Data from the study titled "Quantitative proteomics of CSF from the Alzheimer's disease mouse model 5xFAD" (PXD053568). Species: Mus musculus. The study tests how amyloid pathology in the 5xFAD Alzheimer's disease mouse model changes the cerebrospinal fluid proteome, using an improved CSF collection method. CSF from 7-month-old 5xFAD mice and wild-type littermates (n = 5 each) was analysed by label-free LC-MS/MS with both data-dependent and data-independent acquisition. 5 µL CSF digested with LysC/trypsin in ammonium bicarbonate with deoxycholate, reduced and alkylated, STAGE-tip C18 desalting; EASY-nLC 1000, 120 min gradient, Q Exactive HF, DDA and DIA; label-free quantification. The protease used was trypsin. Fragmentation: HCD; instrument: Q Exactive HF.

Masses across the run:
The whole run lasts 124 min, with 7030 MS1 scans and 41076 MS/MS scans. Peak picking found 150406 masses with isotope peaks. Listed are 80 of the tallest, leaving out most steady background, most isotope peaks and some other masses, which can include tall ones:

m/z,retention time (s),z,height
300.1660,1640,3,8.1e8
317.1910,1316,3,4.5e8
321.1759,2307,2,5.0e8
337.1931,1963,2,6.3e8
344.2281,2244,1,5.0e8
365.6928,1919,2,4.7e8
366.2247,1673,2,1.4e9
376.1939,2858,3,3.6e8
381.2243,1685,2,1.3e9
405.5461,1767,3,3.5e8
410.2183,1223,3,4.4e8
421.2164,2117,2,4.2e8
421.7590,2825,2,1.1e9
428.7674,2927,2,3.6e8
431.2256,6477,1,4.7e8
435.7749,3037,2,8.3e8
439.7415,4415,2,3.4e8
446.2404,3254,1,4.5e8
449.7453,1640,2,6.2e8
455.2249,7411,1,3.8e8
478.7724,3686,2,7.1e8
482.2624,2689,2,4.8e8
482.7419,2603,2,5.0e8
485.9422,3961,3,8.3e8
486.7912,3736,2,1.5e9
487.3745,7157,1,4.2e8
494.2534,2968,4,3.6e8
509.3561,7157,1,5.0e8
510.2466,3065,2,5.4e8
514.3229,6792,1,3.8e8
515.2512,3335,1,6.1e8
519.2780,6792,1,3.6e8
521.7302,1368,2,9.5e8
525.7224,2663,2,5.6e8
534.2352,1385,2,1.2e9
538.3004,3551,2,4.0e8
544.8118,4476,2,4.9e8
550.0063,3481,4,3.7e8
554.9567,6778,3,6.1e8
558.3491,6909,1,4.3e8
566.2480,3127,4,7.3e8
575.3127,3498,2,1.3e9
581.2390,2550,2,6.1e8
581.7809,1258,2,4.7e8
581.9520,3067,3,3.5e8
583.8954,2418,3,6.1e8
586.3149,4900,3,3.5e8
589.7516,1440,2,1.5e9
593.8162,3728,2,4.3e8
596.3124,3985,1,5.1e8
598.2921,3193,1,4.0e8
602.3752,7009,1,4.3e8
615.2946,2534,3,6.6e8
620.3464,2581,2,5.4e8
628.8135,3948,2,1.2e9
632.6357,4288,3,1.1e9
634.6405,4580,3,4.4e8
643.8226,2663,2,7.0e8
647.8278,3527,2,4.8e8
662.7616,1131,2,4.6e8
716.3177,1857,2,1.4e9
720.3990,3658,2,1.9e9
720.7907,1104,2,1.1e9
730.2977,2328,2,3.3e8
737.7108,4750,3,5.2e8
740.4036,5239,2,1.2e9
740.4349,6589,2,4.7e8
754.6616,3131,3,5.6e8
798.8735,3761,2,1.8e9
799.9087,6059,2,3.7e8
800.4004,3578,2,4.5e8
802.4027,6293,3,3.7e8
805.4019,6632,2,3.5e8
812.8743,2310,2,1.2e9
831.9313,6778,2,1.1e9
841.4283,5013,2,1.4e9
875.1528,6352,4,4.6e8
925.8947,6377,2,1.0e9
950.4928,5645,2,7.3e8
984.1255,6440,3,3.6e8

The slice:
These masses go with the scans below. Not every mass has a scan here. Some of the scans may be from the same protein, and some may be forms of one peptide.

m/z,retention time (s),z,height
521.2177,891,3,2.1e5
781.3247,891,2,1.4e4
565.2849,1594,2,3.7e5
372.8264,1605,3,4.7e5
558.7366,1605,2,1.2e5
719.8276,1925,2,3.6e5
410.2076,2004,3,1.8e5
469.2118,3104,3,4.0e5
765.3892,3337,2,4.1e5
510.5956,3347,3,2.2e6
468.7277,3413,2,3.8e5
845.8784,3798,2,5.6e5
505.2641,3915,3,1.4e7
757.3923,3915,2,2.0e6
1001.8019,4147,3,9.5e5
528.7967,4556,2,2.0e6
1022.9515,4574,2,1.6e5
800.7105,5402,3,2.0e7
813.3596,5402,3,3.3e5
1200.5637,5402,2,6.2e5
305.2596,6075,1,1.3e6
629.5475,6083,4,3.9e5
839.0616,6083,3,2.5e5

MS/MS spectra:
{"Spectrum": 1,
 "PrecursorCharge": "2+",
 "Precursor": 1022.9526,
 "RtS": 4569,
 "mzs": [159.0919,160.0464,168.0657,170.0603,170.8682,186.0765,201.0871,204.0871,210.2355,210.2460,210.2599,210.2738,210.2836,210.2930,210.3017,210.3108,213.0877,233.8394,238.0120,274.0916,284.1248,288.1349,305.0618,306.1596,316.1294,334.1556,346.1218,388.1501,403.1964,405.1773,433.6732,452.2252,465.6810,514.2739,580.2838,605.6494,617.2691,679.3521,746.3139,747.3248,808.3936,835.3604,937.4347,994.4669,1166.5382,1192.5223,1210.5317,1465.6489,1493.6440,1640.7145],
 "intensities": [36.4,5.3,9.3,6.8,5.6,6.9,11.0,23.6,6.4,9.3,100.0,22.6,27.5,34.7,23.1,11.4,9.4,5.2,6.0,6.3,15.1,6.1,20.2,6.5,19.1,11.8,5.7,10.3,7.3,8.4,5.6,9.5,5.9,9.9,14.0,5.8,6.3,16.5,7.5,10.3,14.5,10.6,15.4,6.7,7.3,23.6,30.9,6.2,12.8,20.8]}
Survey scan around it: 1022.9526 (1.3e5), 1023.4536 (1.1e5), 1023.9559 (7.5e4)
Likeliest peptide: SQHVQVEEGSEPDAFWEA (almost certain, 99%)
From: Gelsolin (Gsn, P13020)
Assigned peaks:
- 405.1773: y3
- 835.3604: y7
- 452.2252: b4
- 580.2838: b5
- 679.3521: b6
- 808.3936: b7
- 937.4347: b8
- 994.4669: b9
- 1210.5317: b11
- 1493.6440: b14
- 747.3248: b14++
- 1640.7145: b15
- 201.0871: y2-H2O
- 1192.5223: b11-H2O
- 1465.6489: a14
- 284.1248: int(PDA)
- 617.2691: int(PDAFW)
- 746.3139: int(PDAFWE)
- 159.0919: imm. W

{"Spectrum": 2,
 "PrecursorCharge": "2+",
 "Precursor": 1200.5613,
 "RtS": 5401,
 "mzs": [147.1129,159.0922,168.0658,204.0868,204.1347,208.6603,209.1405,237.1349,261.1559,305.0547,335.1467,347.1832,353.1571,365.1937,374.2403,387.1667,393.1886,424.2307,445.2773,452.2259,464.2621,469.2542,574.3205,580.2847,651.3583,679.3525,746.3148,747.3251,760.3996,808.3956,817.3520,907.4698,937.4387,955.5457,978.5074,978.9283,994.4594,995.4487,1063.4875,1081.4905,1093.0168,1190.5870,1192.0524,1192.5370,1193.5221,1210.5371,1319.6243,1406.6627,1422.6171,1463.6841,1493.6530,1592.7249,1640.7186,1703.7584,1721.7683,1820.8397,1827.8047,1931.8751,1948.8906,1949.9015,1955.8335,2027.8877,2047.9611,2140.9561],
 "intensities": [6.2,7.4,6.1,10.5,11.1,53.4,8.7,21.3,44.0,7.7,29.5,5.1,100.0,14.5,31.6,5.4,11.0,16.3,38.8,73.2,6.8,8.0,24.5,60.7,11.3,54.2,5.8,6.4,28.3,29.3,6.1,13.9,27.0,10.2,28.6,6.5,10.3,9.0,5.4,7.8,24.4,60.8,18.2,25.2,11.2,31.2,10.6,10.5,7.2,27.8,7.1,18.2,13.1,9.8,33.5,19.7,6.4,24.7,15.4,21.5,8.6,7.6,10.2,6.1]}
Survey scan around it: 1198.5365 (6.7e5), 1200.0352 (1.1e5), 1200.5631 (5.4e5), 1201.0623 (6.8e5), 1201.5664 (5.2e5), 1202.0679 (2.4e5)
Relative to scan 1, this peptide measures about 355.22 Da heavier. The peaks in common include that scan's b6, b7, b8, b9, b11, b14, b14++ and b15. Shifted by that mass: that scan's y3 to 760.3996 (y7 here), y7 to 1190.5870 (y11 here).
Likeliest peptide: SQHVQVEEGSEPDAFWEALGGK (almost certain, 99%)
From: Gelsolin (Gsn, P13020)
Assigned peaks:
- 147.1129: y1
- 204.1347: y2
- 261.1559: y3
- 374.2403: y4
- 445.2773: y5
- 574.3205: y6
- 760.3996: y7
- 907.4698: y8
- 978.5074: y9
- 1190.5870: y11
- 1319.6243: y12
- 1406.6627: y13
- 1463.6841: y14
- 1592.7249: y15
- 1721.7683: y16
- 1820.8397: y17
- 1948.8906: y18
- 2047.9611: y19
- 1093.0168: y20++
- 353.1571: b3
- 452.2259: b4
- 580.2847: b5
- 679.3525: b6
- 808.3956: b7
- 937.4387: b8
- 994.4594: b9
- 1081.4905: b10
- 1210.5371: b11
- 1422.6171: b13
- 1493.6530: b14
- 747.3251: b14++
- 1640.7186: b15
- 1955.8335: b17
- 1703.7584: y16-H2O
- 1931.8751: y18-NH3
- 335.1467: b3-H2O
- 1063.4875: b10-H2O
- 424.2307: a4
- 651.3583: a6
- 1192.0524: precursor-NH3++
- 209.1405: int(HV-CO)
- 237.1349: int(HV)
- 365.1937: int(QHV)
- 387.1667: int(WEA)
- 464.2621: int(HVQV)
- 746.3148: int(PDAFWE)
- 159.0922: imm. W
- 1949.9015: y18 isotope

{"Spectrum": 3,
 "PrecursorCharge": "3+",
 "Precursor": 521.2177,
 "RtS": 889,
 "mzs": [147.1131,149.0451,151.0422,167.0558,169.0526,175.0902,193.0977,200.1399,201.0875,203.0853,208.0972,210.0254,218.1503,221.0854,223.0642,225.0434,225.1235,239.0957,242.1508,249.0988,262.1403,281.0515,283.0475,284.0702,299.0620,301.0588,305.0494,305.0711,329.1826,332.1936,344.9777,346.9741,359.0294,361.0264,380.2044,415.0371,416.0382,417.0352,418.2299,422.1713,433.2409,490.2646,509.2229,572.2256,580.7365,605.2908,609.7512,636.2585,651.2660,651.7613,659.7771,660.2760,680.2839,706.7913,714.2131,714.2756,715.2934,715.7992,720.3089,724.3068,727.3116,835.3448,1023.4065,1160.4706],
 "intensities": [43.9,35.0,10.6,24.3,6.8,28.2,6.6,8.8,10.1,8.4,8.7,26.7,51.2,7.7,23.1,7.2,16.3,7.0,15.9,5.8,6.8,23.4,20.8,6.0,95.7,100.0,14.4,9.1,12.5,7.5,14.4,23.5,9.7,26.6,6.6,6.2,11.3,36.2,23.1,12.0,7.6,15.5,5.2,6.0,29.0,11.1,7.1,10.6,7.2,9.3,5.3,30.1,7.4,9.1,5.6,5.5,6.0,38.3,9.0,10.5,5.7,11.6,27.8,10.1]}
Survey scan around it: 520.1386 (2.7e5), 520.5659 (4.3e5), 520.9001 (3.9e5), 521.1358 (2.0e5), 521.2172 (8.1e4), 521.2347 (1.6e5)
Likeliest peptide: MAAQHGMDDDGTGQK (almost certain, 99%)
From: Gelsolin (Gsn, P13020)
Assigned peaks:
- 147.1131: y1
- 332.1936: y3
- 433.2409: y4
- 490.2646: y5
- 605.2908: y6
- 835.3448: y8
- 1023.4065: y10
- 1160.4706: y11
- 580.7365: y11++
- 680.2839: y13++
- 715.7992: y14++
- 203.0853: b2
- 572.2256: y11-NH3++
- 636.2585: y12-NH3++
- 706.7913: y14-H2O++
- 175.0902: a2

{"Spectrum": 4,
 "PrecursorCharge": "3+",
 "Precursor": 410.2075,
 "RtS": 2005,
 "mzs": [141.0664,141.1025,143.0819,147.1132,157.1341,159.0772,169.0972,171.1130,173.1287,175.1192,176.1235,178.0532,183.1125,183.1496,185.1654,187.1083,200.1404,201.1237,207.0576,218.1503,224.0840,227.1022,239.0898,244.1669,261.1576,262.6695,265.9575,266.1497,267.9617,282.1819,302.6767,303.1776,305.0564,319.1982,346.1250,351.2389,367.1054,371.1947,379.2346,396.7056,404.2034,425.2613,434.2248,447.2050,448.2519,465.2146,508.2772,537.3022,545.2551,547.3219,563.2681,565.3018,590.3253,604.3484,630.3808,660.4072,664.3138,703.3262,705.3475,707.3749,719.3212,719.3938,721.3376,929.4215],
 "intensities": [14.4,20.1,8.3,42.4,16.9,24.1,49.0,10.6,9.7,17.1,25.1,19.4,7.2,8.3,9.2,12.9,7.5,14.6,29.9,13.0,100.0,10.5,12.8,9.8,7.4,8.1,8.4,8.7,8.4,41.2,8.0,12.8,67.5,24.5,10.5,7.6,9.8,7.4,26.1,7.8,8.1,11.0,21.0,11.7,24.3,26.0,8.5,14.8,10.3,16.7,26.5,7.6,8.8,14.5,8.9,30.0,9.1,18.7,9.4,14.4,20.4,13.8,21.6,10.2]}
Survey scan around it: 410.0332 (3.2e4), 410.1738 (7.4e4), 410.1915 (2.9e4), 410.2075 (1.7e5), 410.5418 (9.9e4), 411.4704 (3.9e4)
Likeliest peptide: PALPEGTEDTAK (almost certain, 99%)
From: Gelsolin (Gsn, P13020)
Assigned peaks:
- 147.1132: y1
- 218.1503: y2
- 319.1982: y3
- 434.2248: y4
- 563.2681: y5
- 664.3138: y6
- 721.3376: y7
- 169.0972: b2
- 282.1819: b3
- 379.2346: b4
- 508.2772: b5
- 565.3018: b6
- 200.1404: y2-H2O
- 201.1237: y2-NH3
- 545.2551: y5-H2O
- 703.3262: y7-H2O
- 929.4215: y9-H2O
- 465.2146: y9-H2O++
- 141.1025: a2
- 351.2389: a4
- 537.3022: a6
- 404.2034: precursor-H2O+++
- 346.1250: int(TED)

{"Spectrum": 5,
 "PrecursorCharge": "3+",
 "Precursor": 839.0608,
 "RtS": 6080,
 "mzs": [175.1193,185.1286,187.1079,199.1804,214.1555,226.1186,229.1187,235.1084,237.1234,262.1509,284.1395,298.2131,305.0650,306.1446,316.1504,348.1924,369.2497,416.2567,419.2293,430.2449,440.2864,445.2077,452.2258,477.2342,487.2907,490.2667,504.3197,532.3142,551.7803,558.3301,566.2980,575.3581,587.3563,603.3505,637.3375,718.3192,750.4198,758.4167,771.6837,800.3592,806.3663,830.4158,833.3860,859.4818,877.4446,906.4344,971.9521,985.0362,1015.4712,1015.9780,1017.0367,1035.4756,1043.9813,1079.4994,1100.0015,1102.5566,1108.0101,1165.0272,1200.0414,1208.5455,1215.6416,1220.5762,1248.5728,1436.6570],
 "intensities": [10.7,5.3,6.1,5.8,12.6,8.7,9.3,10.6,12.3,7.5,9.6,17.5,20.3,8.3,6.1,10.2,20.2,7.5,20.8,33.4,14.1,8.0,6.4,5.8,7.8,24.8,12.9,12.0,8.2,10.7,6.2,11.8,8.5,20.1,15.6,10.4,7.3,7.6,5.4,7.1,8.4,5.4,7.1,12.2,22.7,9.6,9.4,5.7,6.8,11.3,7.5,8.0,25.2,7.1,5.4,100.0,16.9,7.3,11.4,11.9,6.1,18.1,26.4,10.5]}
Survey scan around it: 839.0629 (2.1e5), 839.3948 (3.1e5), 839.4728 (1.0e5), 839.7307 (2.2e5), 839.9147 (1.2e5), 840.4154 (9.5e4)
Likeliest peptide: VSNGAGSMSVSLVADENPFAQGALR + a potassium ion in place of a proton (+37.956 Da) (site open) (highly likely, 90%)
From: Gelsolin (Gsn, P13020)
Assigned peaks:
- 175.1193: y1
- 416.2567: y4
- 859.4818: y8
- 430.2449: y8++
- 1102.5566: y10
- 551.7803: y10++
- 906.4344: y17++
- 971.9521: y18++
- 1015.4712: y19++
- 1043.9813: y20++
- 1079.4994: y21++
- 1108.0101: y22++
- 1165.0272: y23++
- 1208.5455: y24++
- 187.1079: b2
- 1035.4756: y20-NH3++
- 1200.0414: y24-NH3++
- 833.3860: precursor-NH3+++
- 1015.9780: y19++ isotope

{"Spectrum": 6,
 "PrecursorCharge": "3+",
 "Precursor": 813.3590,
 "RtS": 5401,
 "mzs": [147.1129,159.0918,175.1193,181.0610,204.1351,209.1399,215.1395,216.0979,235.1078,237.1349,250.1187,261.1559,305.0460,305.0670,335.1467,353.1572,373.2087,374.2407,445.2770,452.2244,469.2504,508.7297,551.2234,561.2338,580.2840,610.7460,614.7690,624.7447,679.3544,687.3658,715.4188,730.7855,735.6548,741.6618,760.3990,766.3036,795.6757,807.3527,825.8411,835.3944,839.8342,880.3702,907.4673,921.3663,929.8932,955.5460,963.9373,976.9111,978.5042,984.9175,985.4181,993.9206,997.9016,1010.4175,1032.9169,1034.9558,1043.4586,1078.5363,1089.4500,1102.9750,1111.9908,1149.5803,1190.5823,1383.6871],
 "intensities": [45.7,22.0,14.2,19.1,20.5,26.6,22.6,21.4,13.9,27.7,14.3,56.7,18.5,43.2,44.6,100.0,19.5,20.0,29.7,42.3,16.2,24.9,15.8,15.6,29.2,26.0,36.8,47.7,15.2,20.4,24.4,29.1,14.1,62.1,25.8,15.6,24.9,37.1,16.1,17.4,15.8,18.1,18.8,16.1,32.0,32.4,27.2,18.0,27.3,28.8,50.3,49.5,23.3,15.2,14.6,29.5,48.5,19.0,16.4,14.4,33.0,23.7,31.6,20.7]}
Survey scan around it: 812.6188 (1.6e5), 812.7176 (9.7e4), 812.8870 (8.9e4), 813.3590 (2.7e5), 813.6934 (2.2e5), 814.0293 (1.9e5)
Relative to scan 2, this peptide measures about 37.95 Da heavier. Recurring here: scan 2's y2, y3, y4, y5, y7, y8, y9 and y11. Shifted by that mass, divided by the ion's charge: that scan's b14++ to 766.3036, y20++ to 1111.9908.
Likeliest peptide: SQHVQVEEGSEPDAFWEALGGK + a calcium ion in place of two protons (+37.947 Da) (site open) (highly likely, 90%)
From: Gelsolin (Gsn, P13020)
Assigned peaks:
- 147.1129: y1
- 204.1351: y2
- 261.1559: y3
- 374.2407: y4
- 445.2770: y5
- 760.3990: y7
- 907.4673: y8
- 978.5042: y9
- 1190.5823: y11
- 929.8932: y17++
- 993.9206: y18++
- 1043.4586: y19++
- 1111.9908: y20++
- 741.6618: y20+++
- 216.0979: b2
- 353.1572: b3
- 452.2244: b4
- 580.2840: b5
- 679.3544: b6
- 624.7447: b11++
- 730.7855: b13++
- 766.3036: b14++
- 839.8342: b15++
- 1032.9169: b18++
- 1089.4500: b19++
- 984.9175: y18-H2O++
- 985.4181: y18-NH3++
- 1102.9750: y20-H2O++
- 335.1467: b3-H2O
- 807.3527: precursor-H2O+++
- 209.1399: int(HV-CO)
- 237.1349: int(HV)
- 159.0918: imm. W

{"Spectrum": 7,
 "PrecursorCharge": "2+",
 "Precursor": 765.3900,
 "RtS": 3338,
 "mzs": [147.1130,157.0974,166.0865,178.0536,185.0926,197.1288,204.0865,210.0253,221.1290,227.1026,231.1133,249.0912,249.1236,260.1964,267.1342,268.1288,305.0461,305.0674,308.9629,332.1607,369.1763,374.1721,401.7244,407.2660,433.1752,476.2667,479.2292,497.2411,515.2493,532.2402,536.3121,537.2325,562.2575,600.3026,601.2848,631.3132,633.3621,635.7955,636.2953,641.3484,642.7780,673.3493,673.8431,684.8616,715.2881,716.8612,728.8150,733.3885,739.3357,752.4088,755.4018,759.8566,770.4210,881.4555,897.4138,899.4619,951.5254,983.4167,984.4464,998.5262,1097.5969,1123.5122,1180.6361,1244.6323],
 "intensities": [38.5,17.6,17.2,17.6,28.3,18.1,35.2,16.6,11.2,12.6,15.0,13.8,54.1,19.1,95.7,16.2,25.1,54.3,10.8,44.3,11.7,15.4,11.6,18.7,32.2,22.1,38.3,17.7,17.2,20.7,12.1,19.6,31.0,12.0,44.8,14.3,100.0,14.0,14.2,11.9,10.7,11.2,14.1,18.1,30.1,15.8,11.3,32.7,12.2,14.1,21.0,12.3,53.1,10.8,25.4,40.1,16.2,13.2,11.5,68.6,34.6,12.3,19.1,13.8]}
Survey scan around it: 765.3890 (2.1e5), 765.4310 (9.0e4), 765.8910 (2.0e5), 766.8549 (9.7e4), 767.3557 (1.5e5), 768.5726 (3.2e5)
Likeliest peptide: PSTM[Oxidation]VVEHPEFLK (almost certain, 99%)
From: Gelsolin (Gsn, P13020)
Assigned peaks:
- 147.1130: y1
- 260.1964: y2
- 407.2660: y3
- 536.3121: y4
- 633.3621: y5
- 770.4210: y6
- 899.4619: y7
- 998.5262: y8
- 1097.5969: y9
- 1244.6323: y10
- 673.3493: y11++
- 716.8612: y12++
- 185.0926: b2
- 433.1752: b4
- 532.2402: b5
- 631.3132: b6
- 897.4138: b8
- 1123.5122: b10
- 562.2575: b10++
- 635.7955: b11++
- 752.4088: y6-H2O
- 881.4555: y7-H2O
- 1180.6361: y10-CH4SO
- 641.3484: y11-CH4SO++
- 684.8616: y12-CH4SO++
- 268.1288: b3-H2O
- 369.1763: b4-CH4SO
- 157.0974: a2
- 733.3885: precursor-CH4SO++
- 227.1026: int(PE)
- 249.0912: int(TM[Oxidation])
- 374.1721: int(PEF)
- 636.2953: b11++ isotope

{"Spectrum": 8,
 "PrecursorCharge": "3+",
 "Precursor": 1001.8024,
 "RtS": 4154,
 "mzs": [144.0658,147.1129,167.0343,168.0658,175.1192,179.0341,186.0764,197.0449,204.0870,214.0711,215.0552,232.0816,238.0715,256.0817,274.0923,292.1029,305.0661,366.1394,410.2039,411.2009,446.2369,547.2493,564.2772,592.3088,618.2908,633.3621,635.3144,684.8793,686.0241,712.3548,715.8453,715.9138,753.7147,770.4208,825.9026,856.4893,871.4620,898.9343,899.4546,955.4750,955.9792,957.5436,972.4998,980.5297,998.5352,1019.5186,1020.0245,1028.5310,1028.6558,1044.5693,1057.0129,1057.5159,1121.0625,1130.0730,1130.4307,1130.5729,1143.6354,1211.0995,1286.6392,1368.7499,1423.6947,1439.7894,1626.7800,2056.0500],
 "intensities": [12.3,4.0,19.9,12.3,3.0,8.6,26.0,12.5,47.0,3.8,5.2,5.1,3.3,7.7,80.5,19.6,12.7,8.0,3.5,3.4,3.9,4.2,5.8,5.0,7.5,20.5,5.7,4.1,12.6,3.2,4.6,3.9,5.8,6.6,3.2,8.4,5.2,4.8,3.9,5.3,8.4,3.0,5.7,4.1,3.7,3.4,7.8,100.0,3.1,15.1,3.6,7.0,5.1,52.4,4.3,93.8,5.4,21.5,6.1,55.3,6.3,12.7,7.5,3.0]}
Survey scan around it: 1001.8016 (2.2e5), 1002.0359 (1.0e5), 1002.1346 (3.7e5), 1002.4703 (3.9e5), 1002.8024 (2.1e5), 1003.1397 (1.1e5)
Likeliest peptide: unassigned

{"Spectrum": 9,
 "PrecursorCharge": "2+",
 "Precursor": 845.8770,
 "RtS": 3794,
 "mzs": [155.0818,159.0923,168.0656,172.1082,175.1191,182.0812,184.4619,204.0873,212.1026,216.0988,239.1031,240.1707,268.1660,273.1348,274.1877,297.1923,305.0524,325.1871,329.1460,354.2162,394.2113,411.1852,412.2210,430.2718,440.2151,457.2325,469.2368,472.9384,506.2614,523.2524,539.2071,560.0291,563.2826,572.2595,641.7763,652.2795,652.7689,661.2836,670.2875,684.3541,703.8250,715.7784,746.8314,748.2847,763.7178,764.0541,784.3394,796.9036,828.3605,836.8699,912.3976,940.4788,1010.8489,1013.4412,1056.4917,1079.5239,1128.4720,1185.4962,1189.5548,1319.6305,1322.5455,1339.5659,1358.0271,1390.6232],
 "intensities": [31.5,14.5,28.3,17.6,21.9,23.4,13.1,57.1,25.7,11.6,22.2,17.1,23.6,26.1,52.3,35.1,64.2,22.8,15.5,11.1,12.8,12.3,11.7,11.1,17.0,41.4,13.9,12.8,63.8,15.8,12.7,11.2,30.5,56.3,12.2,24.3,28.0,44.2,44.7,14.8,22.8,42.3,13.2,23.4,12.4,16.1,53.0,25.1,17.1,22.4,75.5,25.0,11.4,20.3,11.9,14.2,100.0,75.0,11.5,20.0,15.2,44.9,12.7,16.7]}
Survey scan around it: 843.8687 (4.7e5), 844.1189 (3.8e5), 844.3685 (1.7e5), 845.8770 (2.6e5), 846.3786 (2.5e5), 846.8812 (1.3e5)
Likeliest peptide: NWRDPDQTDGPGLGY (almost certain, 99%)
From: Gelsolin (Gsn, P13020)
Assigned peaks:
- 182.0812: y1
- 239.1031: y2
- 506.2614: y5
- 563.2826: y6
- 1390.6232: y13
- 457.2325: b3
- 572.2595: b4
- 784.3394: b6
- 912.3976: b7
- 1013.4412: b8
- 1128.4720: b9
- 1185.4962: b10
- 641.7763: b11++
- 1339.5659: b12
- 670.2875: b12++
- 652.2795: b5-NH3
- 1322.5455: b12-NH3
- 661.2836: b12-H2O++
- 746.8314: b14-NH3++
- 273.1348: a2
- 836.8699: precursor-H2O++
- 155.0818: int(GP)
- 212.1026: int(GPG)
- 268.1660: int(PGL)
- 325.1871: int(GPGL)
- 159.0923: imm. W

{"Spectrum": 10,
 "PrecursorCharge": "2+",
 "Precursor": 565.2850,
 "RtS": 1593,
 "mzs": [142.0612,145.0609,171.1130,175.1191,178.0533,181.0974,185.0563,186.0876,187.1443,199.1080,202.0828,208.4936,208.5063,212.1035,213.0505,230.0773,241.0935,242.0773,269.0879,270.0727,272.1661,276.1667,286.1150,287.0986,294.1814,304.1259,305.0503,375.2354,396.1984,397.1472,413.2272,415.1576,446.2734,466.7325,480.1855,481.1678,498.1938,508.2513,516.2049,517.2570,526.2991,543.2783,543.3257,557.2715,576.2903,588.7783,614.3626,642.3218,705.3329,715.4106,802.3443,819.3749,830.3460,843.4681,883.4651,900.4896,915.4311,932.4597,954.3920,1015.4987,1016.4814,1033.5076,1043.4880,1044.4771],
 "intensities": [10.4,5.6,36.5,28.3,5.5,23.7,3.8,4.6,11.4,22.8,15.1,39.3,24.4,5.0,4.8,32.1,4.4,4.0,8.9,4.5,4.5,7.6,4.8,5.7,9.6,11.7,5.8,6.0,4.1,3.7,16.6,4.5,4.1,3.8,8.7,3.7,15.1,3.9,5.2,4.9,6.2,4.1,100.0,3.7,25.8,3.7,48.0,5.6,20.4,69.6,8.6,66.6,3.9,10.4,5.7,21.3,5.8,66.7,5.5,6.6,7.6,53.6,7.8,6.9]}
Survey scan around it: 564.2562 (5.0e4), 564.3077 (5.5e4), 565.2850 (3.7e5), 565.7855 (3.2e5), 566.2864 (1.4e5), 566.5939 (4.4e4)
Likeliest peptide: [Carbamidomethyl]-DGGQTAPASIR (about even, 40%) or D[Carbamidomethyl]GGQTAPASIR (less likely, 20%)
From: Gelsolin (Gsn, P13020), if the peptide is right
Assigned peaks (first sequence):
- 175.1191: y1
- 375.2354: y3
- 446.2734: y4
- 543.3257: y5
- 272.1661: y5++
- 614.3626: y6
- 715.4106: y7
- 843.4681: y8
- 900.4896: y9
- 230.0773: b2
- 287.0986: b3
- 415.1576: b4
- 516.2049: b5
- 526.2991: y5-NH3
- 883.4651: y9-NH3
- 269.0879: b3-H2O
- 397.1472: b4-H2O
- 498.1938: b5-H2O
- 145.0609: a1
- 202.0828: a2
- 186.0876: int(GQ)

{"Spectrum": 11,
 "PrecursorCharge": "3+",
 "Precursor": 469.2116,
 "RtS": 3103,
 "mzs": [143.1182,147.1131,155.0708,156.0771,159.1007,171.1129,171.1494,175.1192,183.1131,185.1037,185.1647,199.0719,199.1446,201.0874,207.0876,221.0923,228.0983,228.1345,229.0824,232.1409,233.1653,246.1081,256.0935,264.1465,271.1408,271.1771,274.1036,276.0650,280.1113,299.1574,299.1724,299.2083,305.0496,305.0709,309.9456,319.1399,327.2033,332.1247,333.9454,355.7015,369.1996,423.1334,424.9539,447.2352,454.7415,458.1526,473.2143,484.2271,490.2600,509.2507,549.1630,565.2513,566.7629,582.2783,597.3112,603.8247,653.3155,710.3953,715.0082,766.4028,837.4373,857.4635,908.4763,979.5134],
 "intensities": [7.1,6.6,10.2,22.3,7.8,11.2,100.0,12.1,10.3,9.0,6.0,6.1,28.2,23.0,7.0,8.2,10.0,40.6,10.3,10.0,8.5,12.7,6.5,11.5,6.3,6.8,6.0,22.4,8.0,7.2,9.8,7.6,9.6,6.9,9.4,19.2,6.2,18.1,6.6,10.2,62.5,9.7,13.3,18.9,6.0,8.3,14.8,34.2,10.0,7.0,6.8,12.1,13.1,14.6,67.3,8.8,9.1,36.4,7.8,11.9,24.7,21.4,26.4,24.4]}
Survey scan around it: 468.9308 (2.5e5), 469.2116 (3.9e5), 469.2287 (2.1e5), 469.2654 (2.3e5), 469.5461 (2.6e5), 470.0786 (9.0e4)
Likeliest peptide: [Carbamidomethyl]-SEDC[Carbamidomethyl]FILDHGR (more likely than not, 65%) or SE[Carbamidomethyl]DC[Carbamidomethyl]FILDHGR (less likely, 10%)
From: Gelsolin (Gsn, P13020), if the peptide is right
Assigned peaks (first sequence):
- 175.1192: y1
- 232.1409: y2
- 369.1996: y3
- 185.1037: y3++
- 484.2271: y4
- 597.3112: y5
- 299.1574: y5++
- 710.3953: y6
- 355.7015: y6++
- 857.4635: y7
- 509.2507: y8++
- 566.7629: y9++
- 274.1036: b2
- 549.1630: b4
- 256.0935: b2-H2O
- 246.1081: a2
- 423.1334: int(DC[Carbamidomethyl]F)

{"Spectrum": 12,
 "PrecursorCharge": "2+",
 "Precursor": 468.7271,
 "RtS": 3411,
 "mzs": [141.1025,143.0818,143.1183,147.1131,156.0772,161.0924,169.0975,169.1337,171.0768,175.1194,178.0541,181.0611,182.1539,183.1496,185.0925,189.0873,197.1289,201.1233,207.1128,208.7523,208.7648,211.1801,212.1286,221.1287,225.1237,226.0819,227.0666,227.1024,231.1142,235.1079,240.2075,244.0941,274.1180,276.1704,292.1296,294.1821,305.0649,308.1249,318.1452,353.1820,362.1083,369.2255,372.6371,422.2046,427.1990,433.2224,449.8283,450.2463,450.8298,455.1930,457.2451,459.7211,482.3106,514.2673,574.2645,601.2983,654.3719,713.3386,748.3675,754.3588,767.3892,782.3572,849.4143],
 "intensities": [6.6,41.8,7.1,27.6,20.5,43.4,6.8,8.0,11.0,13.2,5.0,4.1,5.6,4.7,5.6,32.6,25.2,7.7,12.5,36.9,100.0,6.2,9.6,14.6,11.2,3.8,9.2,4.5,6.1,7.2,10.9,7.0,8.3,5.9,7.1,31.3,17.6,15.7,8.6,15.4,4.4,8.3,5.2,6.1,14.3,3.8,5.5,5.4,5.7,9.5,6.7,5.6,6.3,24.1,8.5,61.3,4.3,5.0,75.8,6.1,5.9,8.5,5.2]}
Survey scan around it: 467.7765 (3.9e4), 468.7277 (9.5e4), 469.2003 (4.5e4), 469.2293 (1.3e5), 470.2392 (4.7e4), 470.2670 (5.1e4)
Likeliest peptide: STFSGYFK (almost certain, 99%)
From: Gelsolin (Gsn, P13020)
Assigned peaks:
- 147.1131: y1
- 294.1821: y2
- 457.2451: y3
- 514.2673: y4
- 601.2983: y5
- 748.3675: y6
- 849.4143: y7
- 189.0873: b2
- 276.1704: y2-H2O
- 171.0768: b2-H2O
- 318.1452: b3-H2O
- 161.0924: a2
- 459.7211: precursor-H2O++
- 274.1180: int(FSG-H2O)
- 292.1296: int(FSG)
- 308.1249: int(SGY)
- 455.1930: int(FSGY)

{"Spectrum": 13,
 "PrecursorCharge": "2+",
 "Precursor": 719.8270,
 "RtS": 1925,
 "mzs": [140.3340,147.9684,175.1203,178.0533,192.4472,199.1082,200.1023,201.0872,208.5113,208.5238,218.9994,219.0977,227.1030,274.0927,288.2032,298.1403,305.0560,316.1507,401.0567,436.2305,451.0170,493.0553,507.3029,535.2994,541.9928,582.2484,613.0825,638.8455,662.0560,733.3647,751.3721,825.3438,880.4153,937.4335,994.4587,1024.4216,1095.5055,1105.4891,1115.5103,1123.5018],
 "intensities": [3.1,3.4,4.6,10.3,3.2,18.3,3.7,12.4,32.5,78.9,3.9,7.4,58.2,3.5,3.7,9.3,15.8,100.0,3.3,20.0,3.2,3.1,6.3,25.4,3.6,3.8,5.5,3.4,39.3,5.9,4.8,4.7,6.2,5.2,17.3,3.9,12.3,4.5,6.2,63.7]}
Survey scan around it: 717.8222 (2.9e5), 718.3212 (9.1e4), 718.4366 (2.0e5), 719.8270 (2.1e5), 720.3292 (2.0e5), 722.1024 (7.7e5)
Likeliest peptide: AQVHVSEEGGEPEA (almost certain, 99%)
From: Gelsolin (Gsn, P13020)
Assigned peaks:
- 219.0977: y2
- 316.1507: y3
- 200.1023: b2
- 436.2305: b4
- 535.2994: b5
- 751.3721: b7
- 880.4153: b8
- 937.4335: b9
- 994.4587: b10
- 1123.5018: b11
- 201.0872: y2-H2O
- 298.1403: y3-H2O
- 733.3647: b7-H2O
- 1105.4891: b11-H2O
- 507.3029: a5
- 1095.5055: a11
- 199.1082: int(EP-CO)
- 227.1030: int(EP)

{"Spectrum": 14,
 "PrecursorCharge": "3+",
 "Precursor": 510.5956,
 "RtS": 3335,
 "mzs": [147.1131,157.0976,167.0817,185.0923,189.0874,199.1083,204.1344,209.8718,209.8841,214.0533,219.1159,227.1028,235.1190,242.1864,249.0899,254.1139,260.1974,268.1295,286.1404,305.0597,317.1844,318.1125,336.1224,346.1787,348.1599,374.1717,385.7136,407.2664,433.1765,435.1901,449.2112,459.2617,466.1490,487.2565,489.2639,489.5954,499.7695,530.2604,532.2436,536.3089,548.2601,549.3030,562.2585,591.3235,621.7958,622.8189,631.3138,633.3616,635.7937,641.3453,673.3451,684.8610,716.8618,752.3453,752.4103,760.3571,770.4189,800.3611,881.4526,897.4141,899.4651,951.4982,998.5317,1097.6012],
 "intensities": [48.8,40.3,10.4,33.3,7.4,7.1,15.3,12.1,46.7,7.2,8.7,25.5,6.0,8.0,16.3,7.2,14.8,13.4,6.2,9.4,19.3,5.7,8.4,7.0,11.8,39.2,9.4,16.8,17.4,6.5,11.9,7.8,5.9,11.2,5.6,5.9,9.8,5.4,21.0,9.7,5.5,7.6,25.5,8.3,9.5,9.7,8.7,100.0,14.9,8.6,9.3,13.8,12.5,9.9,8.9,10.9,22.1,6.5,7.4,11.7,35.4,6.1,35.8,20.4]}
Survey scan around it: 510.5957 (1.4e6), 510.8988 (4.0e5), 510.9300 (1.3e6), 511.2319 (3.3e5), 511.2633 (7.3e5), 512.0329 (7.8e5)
The same neutral mass as scan 7, at another charge and at about the same time. Shared peaks include that scan's y4, y5, y6, y7, y8, y9, y11++ and y12++.
Likeliest peptide: PSTM[Oxidation]VVEHPEFLK (almost certain, 99%)
From: Gelsolin (Gsn, P13020)
Assigned peaks:
- 147.1131: y1
- 260.1974: y2
- 407.2664: y3
- 204.1344: y3++
- 536.3089: y4
- 633.3616: y5
- 317.1844: y5++
- 770.4189: y6
- 385.7136: y6++
- 899.4651: y7
- 998.5317: y8
- 499.7695: y8++
- 1097.6012: y9
- 549.3030: y9++
- 622.8189: y10++
- 673.3451: y11++
- 716.8618: y12++
- 185.0923: b2
- 286.1404: b3
- 433.1765: b4
- 532.2436: b5
- 631.3138: b6
- 760.3571: b7
- 897.4141: b8
- 449.2112: b8++
- 562.2585: b10++
- 635.7937: b11++
- 242.1864: y2-H2O
- 752.4103: y6-H2O
- 881.4526: y7-H2O
- 641.3453: y11-CH4SO++
- 684.8610: y12-CH4SO++
- 167.0817: b2-H2O
- 268.1295: b3-H2O
- 157.0976: a2
- 489.2639: precursor-CH4SO+++
- 189.0874: int(ST)
- 199.1083: int(PE-CO)
- 227.1028: int(PE)
- 235.1190: int(HP)
- 249.0899: int(TM[Oxidation])
- 318.1125: int(STM[Oxidation]-H2O)
- 336.1224: int(STM[Oxidation])
- 346.1787: int(M[Oxidation]VV)
- 348.1599: int(TM[Oxidation]V)
- 374.1717: int(PEF)
- 435.1901: int(STM[Oxidation]V)
- 487.2565: int(PEFL)
- 489.5954: precursor-CH4SO+++ isotope

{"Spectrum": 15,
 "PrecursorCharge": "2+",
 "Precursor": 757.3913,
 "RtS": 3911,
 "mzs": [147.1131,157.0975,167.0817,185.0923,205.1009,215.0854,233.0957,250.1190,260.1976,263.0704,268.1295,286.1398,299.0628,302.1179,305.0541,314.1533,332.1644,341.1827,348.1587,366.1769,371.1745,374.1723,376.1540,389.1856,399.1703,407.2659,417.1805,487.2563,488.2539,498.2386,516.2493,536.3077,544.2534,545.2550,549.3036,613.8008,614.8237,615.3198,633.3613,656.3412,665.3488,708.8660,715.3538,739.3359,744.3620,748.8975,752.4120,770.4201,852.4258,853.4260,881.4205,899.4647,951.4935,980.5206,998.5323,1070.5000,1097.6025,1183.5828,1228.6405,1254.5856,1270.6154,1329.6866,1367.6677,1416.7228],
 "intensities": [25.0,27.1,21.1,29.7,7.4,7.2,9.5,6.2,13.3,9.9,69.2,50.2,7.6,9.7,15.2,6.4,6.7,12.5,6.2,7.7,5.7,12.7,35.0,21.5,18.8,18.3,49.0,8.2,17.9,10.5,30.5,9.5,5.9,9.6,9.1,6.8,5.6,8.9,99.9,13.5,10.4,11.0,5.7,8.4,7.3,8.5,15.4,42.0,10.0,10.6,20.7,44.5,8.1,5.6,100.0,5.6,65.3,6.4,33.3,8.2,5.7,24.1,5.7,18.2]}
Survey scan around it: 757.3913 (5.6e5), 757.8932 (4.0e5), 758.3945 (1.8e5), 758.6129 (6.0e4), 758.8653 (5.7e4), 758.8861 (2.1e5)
Against scan 14, this peptide measures about 16.00 Da lighter. Recurring here: scan 14's y3, y4, y5, y6, y7, y8, y9 and y9++. Shifted by that mass: that scan's b4 to 417.1805, b5 to 516.2493, b6 to 615.3198, b7 to 744.3620, b8 to 881.4205.
Likeliest peptide: PSTMVVEHPEFLK (almost certain, 99%)
From: Gelsolin (Gsn, P13020)
Assigned peaks:
- 147.1131: y1
- 260.1976: y2
- 407.2659: y3
- 536.3077: y4
- 633.3613: y5
- 770.4201: y6
- 899.4647: y7
- 998.5323: y8
- 1097.6025: y9
- 549.3036: y9++
- 1228.6405: y10
- 614.8237: y10++
- 1329.6866: y11
- 665.3488: y11++
- 1416.7228: y12
- 708.8660: y12++
- 185.0923: b2
- 286.1398: b3
- 417.1805: b4
- 516.2493: b5
- 615.3198: b6
- 744.3620: b7
- 881.4205: b8
- 1254.5856: b11
- 1367.6677: b12
- 752.4120: y6-H2O
- 980.5206: y8-H2O
- 656.3412: y11-H2O++
- 167.0817: b2-H2O
- 268.1295: b3-H2O
- 399.1703: b4-H2O
- 498.2386: b5-H2O
- 545.2550: b10-H2O++
- 157.0975: a2
- 389.1856: a4
- 488.2539: a5
- 853.4260: a8
- 205.1009: int(TM-CO)
- 215.0854: int(TM-H2O)
- 233.0957: int(TM)
- 314.1533: int(TMV-H2O)
- 332.1644: int(TMV)
- 366.1769: int(VEH)
- 374.1723: int(PEF)
- 487.2563: int(PEFL)

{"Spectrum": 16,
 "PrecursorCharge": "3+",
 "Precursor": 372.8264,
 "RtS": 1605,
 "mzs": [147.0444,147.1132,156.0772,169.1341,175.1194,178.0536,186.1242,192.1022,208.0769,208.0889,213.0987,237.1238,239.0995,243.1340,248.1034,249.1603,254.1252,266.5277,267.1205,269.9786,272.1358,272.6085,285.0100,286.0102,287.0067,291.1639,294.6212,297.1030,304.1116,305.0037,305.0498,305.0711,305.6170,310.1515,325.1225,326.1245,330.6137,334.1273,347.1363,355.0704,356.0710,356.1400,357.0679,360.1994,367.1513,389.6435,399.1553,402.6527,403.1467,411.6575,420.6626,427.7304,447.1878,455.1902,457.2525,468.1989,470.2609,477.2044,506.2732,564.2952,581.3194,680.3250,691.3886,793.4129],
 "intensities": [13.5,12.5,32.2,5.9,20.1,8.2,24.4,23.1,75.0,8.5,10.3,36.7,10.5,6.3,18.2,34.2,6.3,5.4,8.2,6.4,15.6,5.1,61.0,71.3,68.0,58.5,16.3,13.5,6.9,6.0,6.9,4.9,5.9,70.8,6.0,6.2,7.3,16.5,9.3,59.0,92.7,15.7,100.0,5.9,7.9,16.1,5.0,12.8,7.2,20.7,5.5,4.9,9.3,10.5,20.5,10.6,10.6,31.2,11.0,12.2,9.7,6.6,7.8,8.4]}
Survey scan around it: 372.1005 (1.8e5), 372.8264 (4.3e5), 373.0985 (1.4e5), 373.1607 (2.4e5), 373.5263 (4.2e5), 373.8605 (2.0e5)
Likeliest peptide: YIETDPANR + a calcium ion in place of two protons (+37.947 Da) (site open) (highly likely, 90%)
From: Gelsolin (Gsn, P13020)
Assigned peaks:
- 175.1194: y1
- 360.1994: y3
- 457.2525: y4
- 305.6170: y5++
- 356.1400: y6++
- 420.6626: y7++
- 477.2044: y8++
- 272.1358: y2-NH3
- 297.1030: y5-NH3++
- 347.1363: y6-H2O++
- 411.6575: y7-H2O++
- 468.1989: y8-H2O++
- 249.1603: a2
- 367.1513: precursor-NH3+++

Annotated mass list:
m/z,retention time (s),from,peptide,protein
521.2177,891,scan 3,MAAQHGMDDDGTGQK,Gsn
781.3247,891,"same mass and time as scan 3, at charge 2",MAAQHGMDDDGTGQK,Gsn
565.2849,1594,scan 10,[Carbamidomethyl]-DGGQTAPASIR (only a guess),"Gsn, if the peptide is right"
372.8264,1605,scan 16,"YIETDPANR and a calcium ion in place of two protons (+37.947 Da), position not fixed by the fragments",Gsn
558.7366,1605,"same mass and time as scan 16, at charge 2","YIETDPANR and a calcium ion in place of two protons (+37.947 Da), position not fixed by the fragments",Gsn
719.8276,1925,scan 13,AQVHVSEEGGEPEA,Gsn
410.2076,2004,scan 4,PALPEGTEDTAK,Gsn
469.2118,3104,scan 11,[Carbamidomethyl]-SEDC[Carbamidomethyl]FILDHGR (uncertain),"Gsn, if the peptide is right"
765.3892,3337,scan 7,PSTM[Oxidation]VVEHPEFLK,Gsn
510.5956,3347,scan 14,PSTM[Oxidation]VVEHPEFLK,Gsn
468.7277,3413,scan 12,STFSGYFK,Gsn
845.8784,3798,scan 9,NWRDPDQTDGPGLGY,Gsn
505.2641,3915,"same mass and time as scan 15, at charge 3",PSTMVVEHPEFLK,Gsn
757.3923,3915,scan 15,PSTMVVEHPEFLK,Gsn
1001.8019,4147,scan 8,not assigned,-
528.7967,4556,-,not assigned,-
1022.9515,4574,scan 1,SQHVQVEEGSEPDAFWEA,Gsn
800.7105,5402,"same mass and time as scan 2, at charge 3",SQHVQVEEGSEPDAFWEALGGK,Gsn
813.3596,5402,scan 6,SQHVQVEEGSEPDAFWEALGGK + a calcium ion in place of two protons (+37.947 Da) (site open),Gsn
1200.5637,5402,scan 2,SQHVQVEEGSEPDAFWEALGGK,Gsn
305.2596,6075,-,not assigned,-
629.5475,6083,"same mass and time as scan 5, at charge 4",VSNGAGSMSVSLVADENPFAQGALR with a potassium ion in place of a proton (+37.956 Da); the site is not settled,Gsn
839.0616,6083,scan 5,VSNGAGSMSVSLVADENPFAQGALR + a potassium ion in place of a proton (+37.956 Da) (site open),Gsn

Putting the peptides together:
- Scans 1, 2, 3, 4, 5, 6, 7, 9, 12, 13, 14, 15 and 16: 10 peptides of Gelsolin (Gsn, P13020). These scans cover residues 47-59, 153-160, 254-267, 276-287, 301-325, 393-407, 431-445, 625-646 and 728-736 of its 780 residues. Scans 10 and 11 may belong here too.